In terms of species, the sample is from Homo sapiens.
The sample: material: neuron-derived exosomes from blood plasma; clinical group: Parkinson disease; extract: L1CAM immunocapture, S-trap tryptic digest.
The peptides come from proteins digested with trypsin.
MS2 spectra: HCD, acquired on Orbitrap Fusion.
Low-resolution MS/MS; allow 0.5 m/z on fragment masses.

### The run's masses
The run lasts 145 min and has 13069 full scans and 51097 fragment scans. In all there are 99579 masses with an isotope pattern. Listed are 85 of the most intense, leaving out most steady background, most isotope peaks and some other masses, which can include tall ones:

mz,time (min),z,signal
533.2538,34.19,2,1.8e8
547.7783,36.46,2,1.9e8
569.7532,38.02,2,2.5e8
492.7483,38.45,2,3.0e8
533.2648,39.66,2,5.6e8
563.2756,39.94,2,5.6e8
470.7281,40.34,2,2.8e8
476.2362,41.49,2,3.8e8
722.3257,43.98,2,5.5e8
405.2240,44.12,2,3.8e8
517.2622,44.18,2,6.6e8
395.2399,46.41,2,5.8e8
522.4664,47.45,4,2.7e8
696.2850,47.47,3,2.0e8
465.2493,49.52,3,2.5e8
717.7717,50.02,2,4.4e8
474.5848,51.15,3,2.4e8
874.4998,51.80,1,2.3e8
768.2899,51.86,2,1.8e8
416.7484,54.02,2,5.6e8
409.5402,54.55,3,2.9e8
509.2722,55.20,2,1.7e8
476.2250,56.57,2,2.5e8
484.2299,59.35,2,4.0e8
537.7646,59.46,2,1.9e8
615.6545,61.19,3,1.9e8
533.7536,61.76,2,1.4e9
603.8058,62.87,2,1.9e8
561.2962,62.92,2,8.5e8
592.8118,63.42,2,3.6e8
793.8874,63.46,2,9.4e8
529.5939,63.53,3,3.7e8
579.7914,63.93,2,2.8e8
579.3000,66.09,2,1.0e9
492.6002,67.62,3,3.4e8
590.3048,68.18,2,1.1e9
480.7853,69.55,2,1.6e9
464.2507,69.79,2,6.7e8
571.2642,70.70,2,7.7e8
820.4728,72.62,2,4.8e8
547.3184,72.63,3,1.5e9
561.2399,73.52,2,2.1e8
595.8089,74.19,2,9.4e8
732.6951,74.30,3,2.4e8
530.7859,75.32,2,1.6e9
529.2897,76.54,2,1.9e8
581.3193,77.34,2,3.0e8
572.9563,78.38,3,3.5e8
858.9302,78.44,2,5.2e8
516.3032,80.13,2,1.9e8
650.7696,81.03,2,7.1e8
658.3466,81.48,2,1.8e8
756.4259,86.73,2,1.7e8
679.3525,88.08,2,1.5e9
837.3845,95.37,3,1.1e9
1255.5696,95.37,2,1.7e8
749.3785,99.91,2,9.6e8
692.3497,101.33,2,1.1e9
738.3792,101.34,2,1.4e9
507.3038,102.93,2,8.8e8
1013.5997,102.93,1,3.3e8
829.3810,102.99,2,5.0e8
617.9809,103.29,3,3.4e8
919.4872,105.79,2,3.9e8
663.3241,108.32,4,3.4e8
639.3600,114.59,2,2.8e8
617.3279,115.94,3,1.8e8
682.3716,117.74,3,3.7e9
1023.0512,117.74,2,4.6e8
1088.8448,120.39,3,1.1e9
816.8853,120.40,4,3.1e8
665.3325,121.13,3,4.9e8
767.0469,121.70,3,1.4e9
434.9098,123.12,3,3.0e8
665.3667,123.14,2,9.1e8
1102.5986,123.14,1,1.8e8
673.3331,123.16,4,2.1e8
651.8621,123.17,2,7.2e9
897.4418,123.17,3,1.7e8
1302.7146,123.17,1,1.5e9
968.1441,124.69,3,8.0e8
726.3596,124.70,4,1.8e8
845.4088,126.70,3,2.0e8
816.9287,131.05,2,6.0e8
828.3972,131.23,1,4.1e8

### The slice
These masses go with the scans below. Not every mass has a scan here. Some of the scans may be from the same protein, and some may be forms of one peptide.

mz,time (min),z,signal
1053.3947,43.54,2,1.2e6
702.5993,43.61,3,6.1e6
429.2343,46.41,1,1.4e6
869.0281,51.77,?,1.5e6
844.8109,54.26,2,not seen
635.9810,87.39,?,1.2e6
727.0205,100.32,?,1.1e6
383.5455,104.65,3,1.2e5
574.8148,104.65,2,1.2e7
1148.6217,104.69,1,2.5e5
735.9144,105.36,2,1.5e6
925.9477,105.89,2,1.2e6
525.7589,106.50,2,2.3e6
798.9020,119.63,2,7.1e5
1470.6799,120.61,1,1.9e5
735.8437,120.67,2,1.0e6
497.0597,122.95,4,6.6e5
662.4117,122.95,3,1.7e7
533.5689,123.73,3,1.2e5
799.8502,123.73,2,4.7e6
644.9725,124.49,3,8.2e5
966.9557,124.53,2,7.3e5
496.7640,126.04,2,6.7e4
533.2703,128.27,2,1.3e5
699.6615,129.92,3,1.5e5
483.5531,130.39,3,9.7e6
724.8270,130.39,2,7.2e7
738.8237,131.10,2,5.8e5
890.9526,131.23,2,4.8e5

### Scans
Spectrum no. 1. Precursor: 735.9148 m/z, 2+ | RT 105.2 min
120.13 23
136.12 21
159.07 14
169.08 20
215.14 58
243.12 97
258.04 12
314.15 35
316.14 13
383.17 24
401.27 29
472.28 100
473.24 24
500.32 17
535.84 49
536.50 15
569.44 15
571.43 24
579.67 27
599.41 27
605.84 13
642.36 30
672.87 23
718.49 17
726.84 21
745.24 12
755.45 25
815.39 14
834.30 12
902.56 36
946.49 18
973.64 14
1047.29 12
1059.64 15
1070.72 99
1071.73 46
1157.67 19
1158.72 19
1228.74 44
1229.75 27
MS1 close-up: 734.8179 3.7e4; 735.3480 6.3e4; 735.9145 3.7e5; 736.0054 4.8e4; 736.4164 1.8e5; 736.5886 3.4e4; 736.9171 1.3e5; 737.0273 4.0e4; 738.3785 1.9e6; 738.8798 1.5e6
Ions assigned:
472.28  y4
571.43  y5 +V
642.36  y6 +A
755.45  y7 +L
902.56  y8 +F
973.64  y9 +A
1070.72  y10 +P
535.84  y10++
1157.67  y11 +S
579.67  y11++
1228.74  y12 +A
243.12  b2 +LE
314.15  b3 +A
401.27  b4 +S
569.44  b6 +PA
605.84  y12-H2O++
383.17  b4-H2O
215.14  a2
726.84  precursor-H2O++
120.13  immonium F
473.24  y4 iso1
1071.73  y10 iso1
1229.75  y12 iso1
Sequence: LEASPAFLAVPVEK
Confidence: secure, 99%
Protein: Alpha-2-macroglobulin (A2M, P01023)

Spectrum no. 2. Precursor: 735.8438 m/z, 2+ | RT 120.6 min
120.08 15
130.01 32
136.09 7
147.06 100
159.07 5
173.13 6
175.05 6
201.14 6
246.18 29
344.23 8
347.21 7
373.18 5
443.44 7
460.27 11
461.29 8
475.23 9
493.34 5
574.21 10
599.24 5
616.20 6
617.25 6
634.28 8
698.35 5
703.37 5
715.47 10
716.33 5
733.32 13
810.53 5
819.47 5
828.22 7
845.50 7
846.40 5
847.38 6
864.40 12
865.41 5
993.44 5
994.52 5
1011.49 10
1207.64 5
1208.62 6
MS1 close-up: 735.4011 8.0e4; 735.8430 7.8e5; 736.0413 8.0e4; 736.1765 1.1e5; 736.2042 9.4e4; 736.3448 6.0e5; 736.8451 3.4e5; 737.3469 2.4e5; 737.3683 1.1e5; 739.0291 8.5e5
Ions assigned:
246.18  y2 +VQ
347.21  y3 +T
460.27  y4 +L
175.05  b2 +SS
634.28  b6
733.32  b7 +V
864.40  b8 +M
1011.49  b9 +F
130.01  y1-NH3
819.47  y7-H2O
616.20  b6-H2O
847.38  b8-NH3
993.44  b9-H2O
994.52  b9-NH3
1207.64  b11-H2O
1208.62  b11-NH3
147.06  y1 or a2
120.08  immonium F
865.41  b8 iso1
Sequence: SSSNEEVMFLTVQ
Confidence: secure, 99%
Protein: Alpha-2-macroglobulin (A2M, P01023)

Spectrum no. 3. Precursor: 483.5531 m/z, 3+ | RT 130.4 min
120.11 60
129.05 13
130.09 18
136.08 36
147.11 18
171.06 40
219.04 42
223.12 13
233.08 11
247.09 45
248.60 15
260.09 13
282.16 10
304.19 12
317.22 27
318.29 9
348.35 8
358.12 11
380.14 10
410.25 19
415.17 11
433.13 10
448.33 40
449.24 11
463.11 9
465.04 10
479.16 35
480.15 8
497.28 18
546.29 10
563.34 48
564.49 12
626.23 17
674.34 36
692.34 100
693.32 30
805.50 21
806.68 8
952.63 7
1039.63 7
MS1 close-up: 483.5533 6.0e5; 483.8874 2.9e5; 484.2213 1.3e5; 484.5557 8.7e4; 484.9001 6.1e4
Ions assigned:
147.11  y1 +K
260.09  y2 +L
317.22  y3 +G
448.33  y4 +M
563.34  y5 +D
282.16  y5++
692.34  y6 +E
805.50  y7 +L
952.63  y8 +F
1039.63  y9 +S
247.09  b2 +DM
410.25  b3 +Y
497.28  b4 +S
129.05  y1-H2O
130.09  y1-NH3
546.29  y5-NH3
479.16  b4-H2O
626.23  b5-H2O
219.04  a2
120.11  immonium F
136.08  immonium Y
449.24  y4 iso1
480.15  b4-H2O iso1
564.49  y5 iso1
693.32  y6 iso1
806.68  y7 iso1
Sequence: DMYSFLEDMGLK
Confidence: secure, 99%
Protein: Alpha-2-macroglobulin (A2M, P01023)

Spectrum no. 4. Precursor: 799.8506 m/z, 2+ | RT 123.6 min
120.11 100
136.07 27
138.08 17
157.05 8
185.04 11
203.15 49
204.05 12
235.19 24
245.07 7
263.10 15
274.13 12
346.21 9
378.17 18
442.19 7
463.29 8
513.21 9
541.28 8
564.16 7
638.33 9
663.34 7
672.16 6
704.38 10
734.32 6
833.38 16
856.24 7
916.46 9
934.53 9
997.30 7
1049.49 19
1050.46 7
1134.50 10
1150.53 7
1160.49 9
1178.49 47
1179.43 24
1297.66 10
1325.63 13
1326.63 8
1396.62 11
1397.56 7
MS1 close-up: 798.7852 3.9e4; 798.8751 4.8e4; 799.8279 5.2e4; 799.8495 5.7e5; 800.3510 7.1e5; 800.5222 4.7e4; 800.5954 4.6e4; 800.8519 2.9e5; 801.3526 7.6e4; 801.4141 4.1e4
Ions assigned:
203.15  y2 +IA
274.13  y3 +A
263.10  b2 +VY
378.17  b3 +D
541.28  b4 +Y
704.38  b5 +Y
833.38  b6 +E
934.53  b7 +T
1049.49  b8 +D
1178.49  b9 +E
1325.63  b10 +F
1396.62  b11 +A
245.07  b2-H2O
916.46  b7-H2O
1160.49  b9-H2O
235.19  a2
513.21  a4
1150.53  a9
120.11  immonium F
136.07  immonium Y
1050.46  b8 iso1
1179.43  b9 iso1
1326.63  b10 iso1
1397.56  b11 iso1
Sequence: VYDYYETDEFAIA
Confidence: secure, 99%
Protein: Alpha-2-macroglobulin (A2M, P01023)

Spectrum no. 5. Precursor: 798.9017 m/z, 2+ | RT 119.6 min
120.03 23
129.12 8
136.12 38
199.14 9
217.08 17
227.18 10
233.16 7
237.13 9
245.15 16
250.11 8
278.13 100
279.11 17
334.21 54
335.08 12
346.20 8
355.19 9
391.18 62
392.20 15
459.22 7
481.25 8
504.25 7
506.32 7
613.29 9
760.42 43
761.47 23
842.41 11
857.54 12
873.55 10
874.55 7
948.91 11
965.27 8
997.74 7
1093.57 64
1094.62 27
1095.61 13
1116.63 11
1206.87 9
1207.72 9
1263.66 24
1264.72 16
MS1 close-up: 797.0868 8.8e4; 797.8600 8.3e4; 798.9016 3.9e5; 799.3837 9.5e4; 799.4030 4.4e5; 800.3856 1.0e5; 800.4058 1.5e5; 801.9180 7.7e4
Ions assigned:
237.13  y2 +FA
334.21  y3 +P
481.25  y4 +F
1093.57  y9
278.13  b2 +YN
391.18  b3 +I
504.25  b4 +L
1116.63  b9
1263.66  b10 +F
250.11  a2
120.03  immonium F
392.20  b3 iso1
1094.62  y9 iso1
1264.72  b10 iso1
Sequence: YNILPEKEEFPFA
Confidence: secure, 99%
Protein: Alpha-2-macroglobulin (A2M, P01023)

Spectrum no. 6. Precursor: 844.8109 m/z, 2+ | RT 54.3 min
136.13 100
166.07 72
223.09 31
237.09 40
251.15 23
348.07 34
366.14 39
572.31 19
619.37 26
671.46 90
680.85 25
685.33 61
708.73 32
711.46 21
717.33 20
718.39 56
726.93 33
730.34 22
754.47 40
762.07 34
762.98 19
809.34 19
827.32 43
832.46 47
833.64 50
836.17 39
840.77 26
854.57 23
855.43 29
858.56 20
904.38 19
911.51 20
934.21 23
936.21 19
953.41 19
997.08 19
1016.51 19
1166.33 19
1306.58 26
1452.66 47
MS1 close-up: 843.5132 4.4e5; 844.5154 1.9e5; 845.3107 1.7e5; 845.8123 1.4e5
Ions assigned:
166.07  y1 +F
237.09  y2 +A
251.15  b2 +YS
366.14  b3 +D
936.21  b8
619.37  b11++ +GED
726.93  b13++ +SQ
223.09  a2
1306.58  b12-H2O or y12-NH3
836.17  precursor-H2O++
Sequence: YSDASDC[Carbamidomethyl]HGEDSQAF
Confidence: secure, 99%
Protein: Alpha-2-macroglobulin (A2M, P01023)

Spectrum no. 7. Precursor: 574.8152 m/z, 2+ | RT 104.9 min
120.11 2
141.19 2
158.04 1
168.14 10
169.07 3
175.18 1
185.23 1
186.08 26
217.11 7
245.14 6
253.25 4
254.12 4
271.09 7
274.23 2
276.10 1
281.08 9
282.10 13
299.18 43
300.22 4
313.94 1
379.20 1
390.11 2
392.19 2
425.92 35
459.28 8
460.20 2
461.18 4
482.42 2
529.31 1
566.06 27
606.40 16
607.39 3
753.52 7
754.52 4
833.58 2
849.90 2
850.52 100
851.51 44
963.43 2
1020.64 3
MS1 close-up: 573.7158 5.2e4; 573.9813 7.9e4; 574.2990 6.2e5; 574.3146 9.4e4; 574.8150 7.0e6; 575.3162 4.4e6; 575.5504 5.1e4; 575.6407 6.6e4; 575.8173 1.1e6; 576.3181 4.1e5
Ions assigned:
175.18  y1 +R
274.23  y2 +V
459.28  y4 +GQ
606.40  y5 +F
753.52  y6 +F
850.52  y7 +P
425.92  y7++
963.43  y8 +I
1020.64  y9 +G
186.08  b2 +QG
299.18  b3 +I
168.14  b2-H2O
281.08  b3-H2O
282.10  b3-NH3
379.20  b4-NH3
271.09  a3
566.06  precursor-H2O++
120.11  immonium F
460.20  y4 iso1
607.39  y5 iso1
754.52  y6 iso1
851.51  y7 iso1
Sequence: QGIPFFGQVR
Confidence: secure, 99%
Protein: Alpha-2-macroglobulin (A2M, P01023)

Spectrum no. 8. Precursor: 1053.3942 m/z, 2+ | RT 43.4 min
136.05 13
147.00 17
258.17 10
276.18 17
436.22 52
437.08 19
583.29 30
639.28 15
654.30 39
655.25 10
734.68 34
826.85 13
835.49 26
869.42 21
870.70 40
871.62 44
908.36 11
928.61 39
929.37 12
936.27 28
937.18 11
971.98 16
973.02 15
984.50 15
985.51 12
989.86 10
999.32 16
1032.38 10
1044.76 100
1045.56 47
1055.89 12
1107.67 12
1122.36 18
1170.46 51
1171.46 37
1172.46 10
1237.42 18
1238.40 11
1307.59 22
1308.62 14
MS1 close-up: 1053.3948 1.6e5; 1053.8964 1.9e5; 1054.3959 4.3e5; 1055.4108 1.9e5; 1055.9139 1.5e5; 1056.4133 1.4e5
Relative to scan 6, this peptide measures about 417.17 Da heavier. Shared peaks include that scan's b8. Moved by the same mass: that scan's y1 to 583.29 (y4 here), y2 to 654.30 (y5 here).
Ions assigned:
147.00  y1 +K
276.18  y2 +E
436.22  y3 +C[Carbamidomethyl]
583.29  y4 +F
654.30  y5 +A
869.42  y7 +SQ
984.50  y8 +D
1170.46  y10 +GE
1307.59  y11 +H
734.68  y12++ +C[Carbamidomethyl]
835.49  y14++ +SD
870.70  y15++ +A
928.61  y16++ +D
971.98  y17++ +S
639.28  b6
936.27  b8 +C[Carbamidomethyl]H
1122.36  b10 +GE
1237.42  b11 +D
258.17  y2-H2O
908.36  a8
1044.76  precursor-H2O++
437.08  y3 iso1
655.25  y5 iso1
937.18  b8 iso1
985.51  y8 iso1
1171.46  y10 iso1
1238.40  b11 iso1
1308.62  y11 iso1
Sequence: YSDASDC[Carbamidomethyl]HGEDSQAFC[Carbamidomethyl]EK
Confidence: secure, 99%
Protein: Alpha-2-macroglobulin (A2M, P01023)

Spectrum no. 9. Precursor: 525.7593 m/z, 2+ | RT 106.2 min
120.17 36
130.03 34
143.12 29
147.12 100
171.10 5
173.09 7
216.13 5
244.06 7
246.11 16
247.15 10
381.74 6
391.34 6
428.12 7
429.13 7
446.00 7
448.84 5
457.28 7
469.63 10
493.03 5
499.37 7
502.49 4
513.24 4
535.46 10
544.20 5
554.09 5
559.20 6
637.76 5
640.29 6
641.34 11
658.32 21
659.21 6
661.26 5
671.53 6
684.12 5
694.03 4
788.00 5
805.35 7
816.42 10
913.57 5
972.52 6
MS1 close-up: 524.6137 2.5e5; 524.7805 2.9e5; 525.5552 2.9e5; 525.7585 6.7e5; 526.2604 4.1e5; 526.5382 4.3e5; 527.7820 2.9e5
Ions assigned:
147.12  y1 +Q
246.11  y2 +V
244.06  b2 +NE
446.00  b4 +DS
559.20  b5 +L
658.32  b6 +V
805.35  b7 +F
130.03  y1-NH3
428.12  b4-H2O
640.29  b6-H2O
641.34  b6-NH3
216.13  a2
120.17  immonium F
659.21  b6 iso1
Sequence: NEDSLVFVQ
Confidence: secure, 99%
Protein: Alpha-2-macroglobulin (A2M, P01023)

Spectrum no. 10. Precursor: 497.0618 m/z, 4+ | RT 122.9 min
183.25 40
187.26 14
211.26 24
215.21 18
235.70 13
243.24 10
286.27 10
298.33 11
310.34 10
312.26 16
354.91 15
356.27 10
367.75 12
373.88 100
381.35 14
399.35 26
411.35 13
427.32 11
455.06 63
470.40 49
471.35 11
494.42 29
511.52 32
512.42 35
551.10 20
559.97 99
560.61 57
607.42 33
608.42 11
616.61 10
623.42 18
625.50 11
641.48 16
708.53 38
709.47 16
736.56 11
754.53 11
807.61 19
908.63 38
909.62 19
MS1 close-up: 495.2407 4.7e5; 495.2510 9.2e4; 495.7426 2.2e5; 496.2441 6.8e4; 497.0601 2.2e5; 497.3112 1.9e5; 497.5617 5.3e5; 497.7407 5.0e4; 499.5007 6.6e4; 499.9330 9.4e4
Ions assigned:
470.40  y4
235.70  y4++
607.42  y5 +H
708.53  y6 +T
354.91  y6++
807.61  y7 +V
908.63  y8 +T
511.52  y9++ +L
559.97  y10++ +P
373.88  y10+++
616.61  y11++ +I
411.35  y11+++
215.21  b2 +IT
399.35  b4 +IA
512.42  b5 +L
625.50  b6 +L
754.53  b7 +E
356.27  y3-NH3
551.10  y10-H2O++
310.34  b3-H2O
381.35  b4-H2O
494.42  b5-H2O
736.56  b7-H2O
187.26  a2 or y3++
471.35  y4 iso1
608.42  y5 iso1
709.47  y6 iso1
909.62  y8 iso1
Sequence: ITIALLEIPLTVTHPVVR
Confidence: secure, 99%
Protein: Alpha-2-macroglobulin (A2M, P01023)

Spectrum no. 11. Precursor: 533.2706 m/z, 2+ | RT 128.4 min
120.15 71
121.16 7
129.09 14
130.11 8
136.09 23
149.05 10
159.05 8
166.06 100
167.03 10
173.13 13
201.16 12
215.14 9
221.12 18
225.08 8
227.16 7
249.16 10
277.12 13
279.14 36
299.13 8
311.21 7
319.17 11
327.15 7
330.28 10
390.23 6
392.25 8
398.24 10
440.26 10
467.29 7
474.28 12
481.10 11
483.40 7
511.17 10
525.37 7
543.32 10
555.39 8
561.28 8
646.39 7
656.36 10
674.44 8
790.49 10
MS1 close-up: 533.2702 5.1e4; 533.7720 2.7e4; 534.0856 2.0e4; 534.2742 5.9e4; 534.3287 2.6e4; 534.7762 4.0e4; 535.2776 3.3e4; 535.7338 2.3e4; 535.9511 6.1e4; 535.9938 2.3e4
Ions assigned:
166.06  y1 +M[Oxidation]
279.14  y2 +I
392.25  y3 +L
555.39  y4 +Y
201.16  b2 +LS
511.17  b4 +FY
674.44  b5 +Y
149.05  y1-NH3
330.28  b3-H2O
656.36  b5-H2O
173.13  a2
646.39  a5
120.15  immonium F
136.09  immonium Y
Sequence: LSFYYLIM[Oxidation]
Confidence: secure, 99%
Protein: Alpha-2-macroglobulin (A2M, P01023)

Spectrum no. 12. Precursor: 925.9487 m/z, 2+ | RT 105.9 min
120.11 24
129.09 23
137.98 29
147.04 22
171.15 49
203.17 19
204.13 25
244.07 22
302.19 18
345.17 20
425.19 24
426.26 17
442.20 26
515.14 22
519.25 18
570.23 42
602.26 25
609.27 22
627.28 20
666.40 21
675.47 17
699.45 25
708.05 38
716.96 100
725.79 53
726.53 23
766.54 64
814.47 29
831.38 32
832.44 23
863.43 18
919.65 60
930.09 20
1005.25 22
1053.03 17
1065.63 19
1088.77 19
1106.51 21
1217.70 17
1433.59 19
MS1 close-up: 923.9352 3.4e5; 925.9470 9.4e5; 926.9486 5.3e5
Ions assigned:
203.17  y2 +AL
302.19  y3 +V
442.20  b4
570.23  b5 +Q
627.28  b6 +G
831.38  b8 +GF
1005.25  b10 +SS
1106.51  b11 +T
425.19  b4-NH3
609.27  b6-H2O
666.40  b7-H2O
814.47  b8-NH3
1433.59  b14-NH3
120.11  immonium F
Sequence: QQNAQGGFSSTQDTVVAL
Confidence: probable, 90%
Protein: Alpha-2-macroglobulin (A2M, P01023) (or a close relative)

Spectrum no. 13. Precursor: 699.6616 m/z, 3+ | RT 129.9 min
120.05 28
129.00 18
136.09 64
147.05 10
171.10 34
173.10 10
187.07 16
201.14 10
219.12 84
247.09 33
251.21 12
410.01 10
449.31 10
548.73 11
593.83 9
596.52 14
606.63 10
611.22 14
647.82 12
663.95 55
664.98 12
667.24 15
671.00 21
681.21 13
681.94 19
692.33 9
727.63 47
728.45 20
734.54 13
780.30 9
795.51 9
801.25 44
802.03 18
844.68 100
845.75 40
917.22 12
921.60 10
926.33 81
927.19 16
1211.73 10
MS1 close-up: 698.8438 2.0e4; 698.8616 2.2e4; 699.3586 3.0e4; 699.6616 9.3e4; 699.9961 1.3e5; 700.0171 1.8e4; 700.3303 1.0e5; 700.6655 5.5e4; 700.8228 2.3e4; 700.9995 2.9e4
Relative to scan 3, the neutral mass is about 648.33 Da heavier. Shared peaks include scan 3's b2, b3 and y1. Moved by the same mass, divided by the ion's charge: scan 3's y5 to 1211.73 (y11 here), y5++ to 606.63 (y11++ here).
Ions assigned:
147.05  y1 +K
449.31  y4 +TNS
596.52  y5 +F
667.24  y6 +A
795.51  y7 +K
548.73  y10++ +MGL
1211.73  y11 +D
606.63  y11++
671.00  y12++ +E
727.63  y13++ +L
801.25  y14++ +F
844.68  y15++ +S
926.33  y16++ +Y
247.09  b2 +DM
410.01  b3 +Y
129.00  y1-H2O
219.12  a2
120.05  immonium F
136.09  immonium Y
Sequence: DMYSFLEDMGLKAFTNSK
Confidence: secure, 99%
Protein: Alpha-2-macroglobulin (A2M, P01023)

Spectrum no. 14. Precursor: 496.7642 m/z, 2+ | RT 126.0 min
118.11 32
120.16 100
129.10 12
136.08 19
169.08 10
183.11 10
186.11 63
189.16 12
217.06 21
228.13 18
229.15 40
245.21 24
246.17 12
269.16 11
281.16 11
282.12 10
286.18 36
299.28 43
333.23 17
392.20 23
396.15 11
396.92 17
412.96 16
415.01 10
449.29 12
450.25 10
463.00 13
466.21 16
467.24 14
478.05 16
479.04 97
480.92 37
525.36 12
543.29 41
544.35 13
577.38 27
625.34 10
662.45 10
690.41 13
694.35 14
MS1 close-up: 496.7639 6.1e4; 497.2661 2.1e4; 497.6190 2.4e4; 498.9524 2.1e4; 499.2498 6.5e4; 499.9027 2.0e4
Against scan 7, the neutral mass is about 156.10 Da lighter. The peaks in common include that scan's b2 and b3. Moved by the same mass: scan 7's y2 to 118.11 (y1 here), y5 to 450.25 (y4 here), y7 to 694.35 (y6 here).
Ions assigned:
118.11  y1 +V
246.17  y2 +Q
450.25  y4 +FG
694.35  y6 +PF
186.11  b2 +QG
299.28  b3 +I
396.15  b4 +P
543.29  b5 +F
690.41  b6 +F
228.13  y2-H2O
229.15  y2-NH3
286.18  y3-NH3
169.08  b2-NH3
281.16  b3-H2O
525.36  b5-H2O
120.16  immonium F
544.35  b5 iso1
Sequence: QGIPFFGQV
Confidence: secure, 99%
Protein: Alpha-2-macroglobulin (A2M, P01023)

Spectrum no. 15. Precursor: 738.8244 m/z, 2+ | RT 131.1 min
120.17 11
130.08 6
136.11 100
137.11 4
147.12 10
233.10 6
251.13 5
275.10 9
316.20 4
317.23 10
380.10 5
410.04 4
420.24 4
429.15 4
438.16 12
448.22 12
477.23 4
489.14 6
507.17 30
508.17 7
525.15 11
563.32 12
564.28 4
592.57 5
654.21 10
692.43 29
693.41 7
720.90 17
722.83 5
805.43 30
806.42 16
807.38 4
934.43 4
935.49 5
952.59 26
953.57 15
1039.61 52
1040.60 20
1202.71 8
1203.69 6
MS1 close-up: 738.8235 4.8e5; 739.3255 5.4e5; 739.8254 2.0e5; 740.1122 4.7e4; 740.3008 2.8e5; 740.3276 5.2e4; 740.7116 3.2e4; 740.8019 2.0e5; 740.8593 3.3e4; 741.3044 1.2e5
Compared with scan 3, this peptide measures about 28.00 Da heavier. Shared peaks include scan 3's y1, y3, y4, y5, y6, y7, y8 and y9. Moved by the same mass: scan 3's b2 to 275.10, b3 to 438.16, b4 to 525.15.
Ions assigned:
147.12  y1 +K
317.23  y3 +GL
448.22  y4 +M
563.32  y5 +D
692.43  y6 +E
805.43  y7 +L
952.59  y8 +F
477.23  y8++
1039.61  y9 +S
1202.71  y10 +Y
275.10  b2 +[Formyl]-DM
438.16  b3 +Y
525.15  b4 +S
130.08  y1-NH3
934.43  y8-H2O
935.49  y8-NH3
420.24  b3-H2O
507.17  b4-H2O
654.21  b5-H2O
410.04  a3
120.17  immonium F
136.11  immonium Y
564.28  y5 iso1
693.41  y6 iso1
806.42  y7 iso1
953.57  y8 iso1
1040.60  y9 iso1
1203.69  y10 iso1
Sequence: [Formyl]-DMYSFLEDMGLK
Confidence: probable, 85%
Close rivals: something unlisted [outside chance, 15%]
Protein: Alpha-2-macroglobulin (A2M, P01023)

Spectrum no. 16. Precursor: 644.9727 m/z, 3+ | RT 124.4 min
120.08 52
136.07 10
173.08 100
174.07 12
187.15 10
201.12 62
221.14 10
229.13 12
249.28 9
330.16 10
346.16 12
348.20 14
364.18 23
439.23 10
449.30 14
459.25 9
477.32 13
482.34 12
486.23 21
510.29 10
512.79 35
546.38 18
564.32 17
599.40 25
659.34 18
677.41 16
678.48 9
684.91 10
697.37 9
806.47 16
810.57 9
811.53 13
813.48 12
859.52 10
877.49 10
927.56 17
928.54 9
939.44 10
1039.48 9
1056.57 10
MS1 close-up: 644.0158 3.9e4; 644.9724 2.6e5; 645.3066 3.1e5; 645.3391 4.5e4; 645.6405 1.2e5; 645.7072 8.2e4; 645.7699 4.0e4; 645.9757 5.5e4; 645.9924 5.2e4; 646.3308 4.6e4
Ions assigned:
486.23  y4
599.40  y5 +L
813.48  y7 +DV
927.56  y8 +N
1056.57  y9 +E
201.12  b2 +SL
348.20  b3 +F
449.30  b4 +T
677.41  b6 +DL
806.47  b7 +E
877.49  b8 +A
439.23  b8++
1039.48  y9-NH3
546.38  b5-H2O
859.52  b8-H2O
173.08  a2
564.32  b5 or y10++
120.08  immonium F
928.54  y8 iso1
Sequence: SLFTDLEAENDVLHC[Carbamidomethyl]VA
Confidence: secure, 99%
Protein: Alpha-2-macroglobulin (A2M, P01023)

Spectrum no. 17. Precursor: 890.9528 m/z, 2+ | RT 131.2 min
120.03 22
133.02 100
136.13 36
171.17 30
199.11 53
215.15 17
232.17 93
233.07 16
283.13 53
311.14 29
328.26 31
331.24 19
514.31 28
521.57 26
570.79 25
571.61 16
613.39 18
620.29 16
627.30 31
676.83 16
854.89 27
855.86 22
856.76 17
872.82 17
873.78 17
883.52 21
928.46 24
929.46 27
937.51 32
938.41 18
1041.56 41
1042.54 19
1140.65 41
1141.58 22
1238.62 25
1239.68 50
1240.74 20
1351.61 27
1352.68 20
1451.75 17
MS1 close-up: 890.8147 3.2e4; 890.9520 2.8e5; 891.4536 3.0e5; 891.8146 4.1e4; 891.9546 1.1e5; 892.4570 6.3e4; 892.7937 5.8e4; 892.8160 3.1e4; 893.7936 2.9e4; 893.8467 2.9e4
Ions assigned:
133.02  y1 +N
232.17  y2 +V
331.24  y3 +V
311.14  b2 +YF
937.51  b7
1238.62  b9 +WD
1351.61  b10 +L
215.15  y2-NH3
620.29  b5-H2O
283.13  a2
120.03  immonium F
938.41  b7 iso1
1352.68  b10 iso1
Sequence: YFPETWIWDLVVVN
Confidence: secure, 99%
Protein: Alpha-2-macroglobulin (A2M, P01023)

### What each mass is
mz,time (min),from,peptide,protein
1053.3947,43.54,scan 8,YSDASDC[Carbamidomethyl]HGEDSQAFC[Carbamidomethyl]EK,A2M
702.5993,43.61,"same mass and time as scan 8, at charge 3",YSDASDC[Carbamidomethyl]HGEDSQAFC[Carbamidomethyl]EK,A2M
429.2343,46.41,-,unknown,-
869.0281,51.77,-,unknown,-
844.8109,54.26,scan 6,YSDASDC[Carbamidomethyl]HGEDSQAF,A2M
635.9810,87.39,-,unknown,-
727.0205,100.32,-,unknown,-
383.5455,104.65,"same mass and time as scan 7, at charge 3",QGIPFFGQVR,A2M
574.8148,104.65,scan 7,QGIPFFGQVR,A2M
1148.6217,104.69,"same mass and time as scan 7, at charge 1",QGIPFFGQVR,A2M
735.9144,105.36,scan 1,LEASPAFLAVPVEK,A2M
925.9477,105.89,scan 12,QQNAQGGFSSTQDTVVAL,A2M (or a close relative)
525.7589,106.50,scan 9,NEDSLVFVQ,A2M
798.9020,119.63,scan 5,YNILPEKEEFPFA,A2M
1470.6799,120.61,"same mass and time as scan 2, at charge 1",SSSNEEVMFLTVQ,A2M
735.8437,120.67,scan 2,SSSNEEVMFLTVQ,A2M
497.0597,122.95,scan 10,ITIALLEIPLTVTHPVVR,A2M
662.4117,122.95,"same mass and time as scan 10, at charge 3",ITIALLEIPLTVTHPVVR,A2M
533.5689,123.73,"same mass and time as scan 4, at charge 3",VYDYYETDEFAIA,A2M
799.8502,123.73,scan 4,VYDYYETDEFAIA,A2M
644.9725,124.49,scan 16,SLFTDLEAENDVLHC[Carbamidomethyl]VA,A2M
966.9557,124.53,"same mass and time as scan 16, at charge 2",SLFTDLEAENDVLHC[Carbamidomethyl]VA,A2M
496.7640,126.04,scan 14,QGIPFFGQV,A2M
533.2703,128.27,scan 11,LSFYYLIM[Oxidation],A2M
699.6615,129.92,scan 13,DMYSFLEDMGLKAFTNSK,A2M
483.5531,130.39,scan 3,DMYSFLEDMGLK,A2M
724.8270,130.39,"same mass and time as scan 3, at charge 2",DMYSFLEDMGLK,A2M
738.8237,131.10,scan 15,[Formyl]-DMYSFLEDMGLK,A2M
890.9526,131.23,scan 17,YFPETWIWDLVVVN,A2M

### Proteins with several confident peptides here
- Scans 1, 2, 3, 4, 5, 6, 7, 8, 9, 10, 11, 12, 13, 14, 15, 16 and 17: 16 peptides of Alpha-2-macroglobulin (A2M, P01023). These scans cover residues 72-88, 94-106, 124-132, 272-289, 361-370, 493-500, 665-682, 734-747, 828-841, 1105-1122, 1241-1258, 1330-1342 and 1449-1461 of its 1474 residues. 1 of the peptides could also come from a close relative.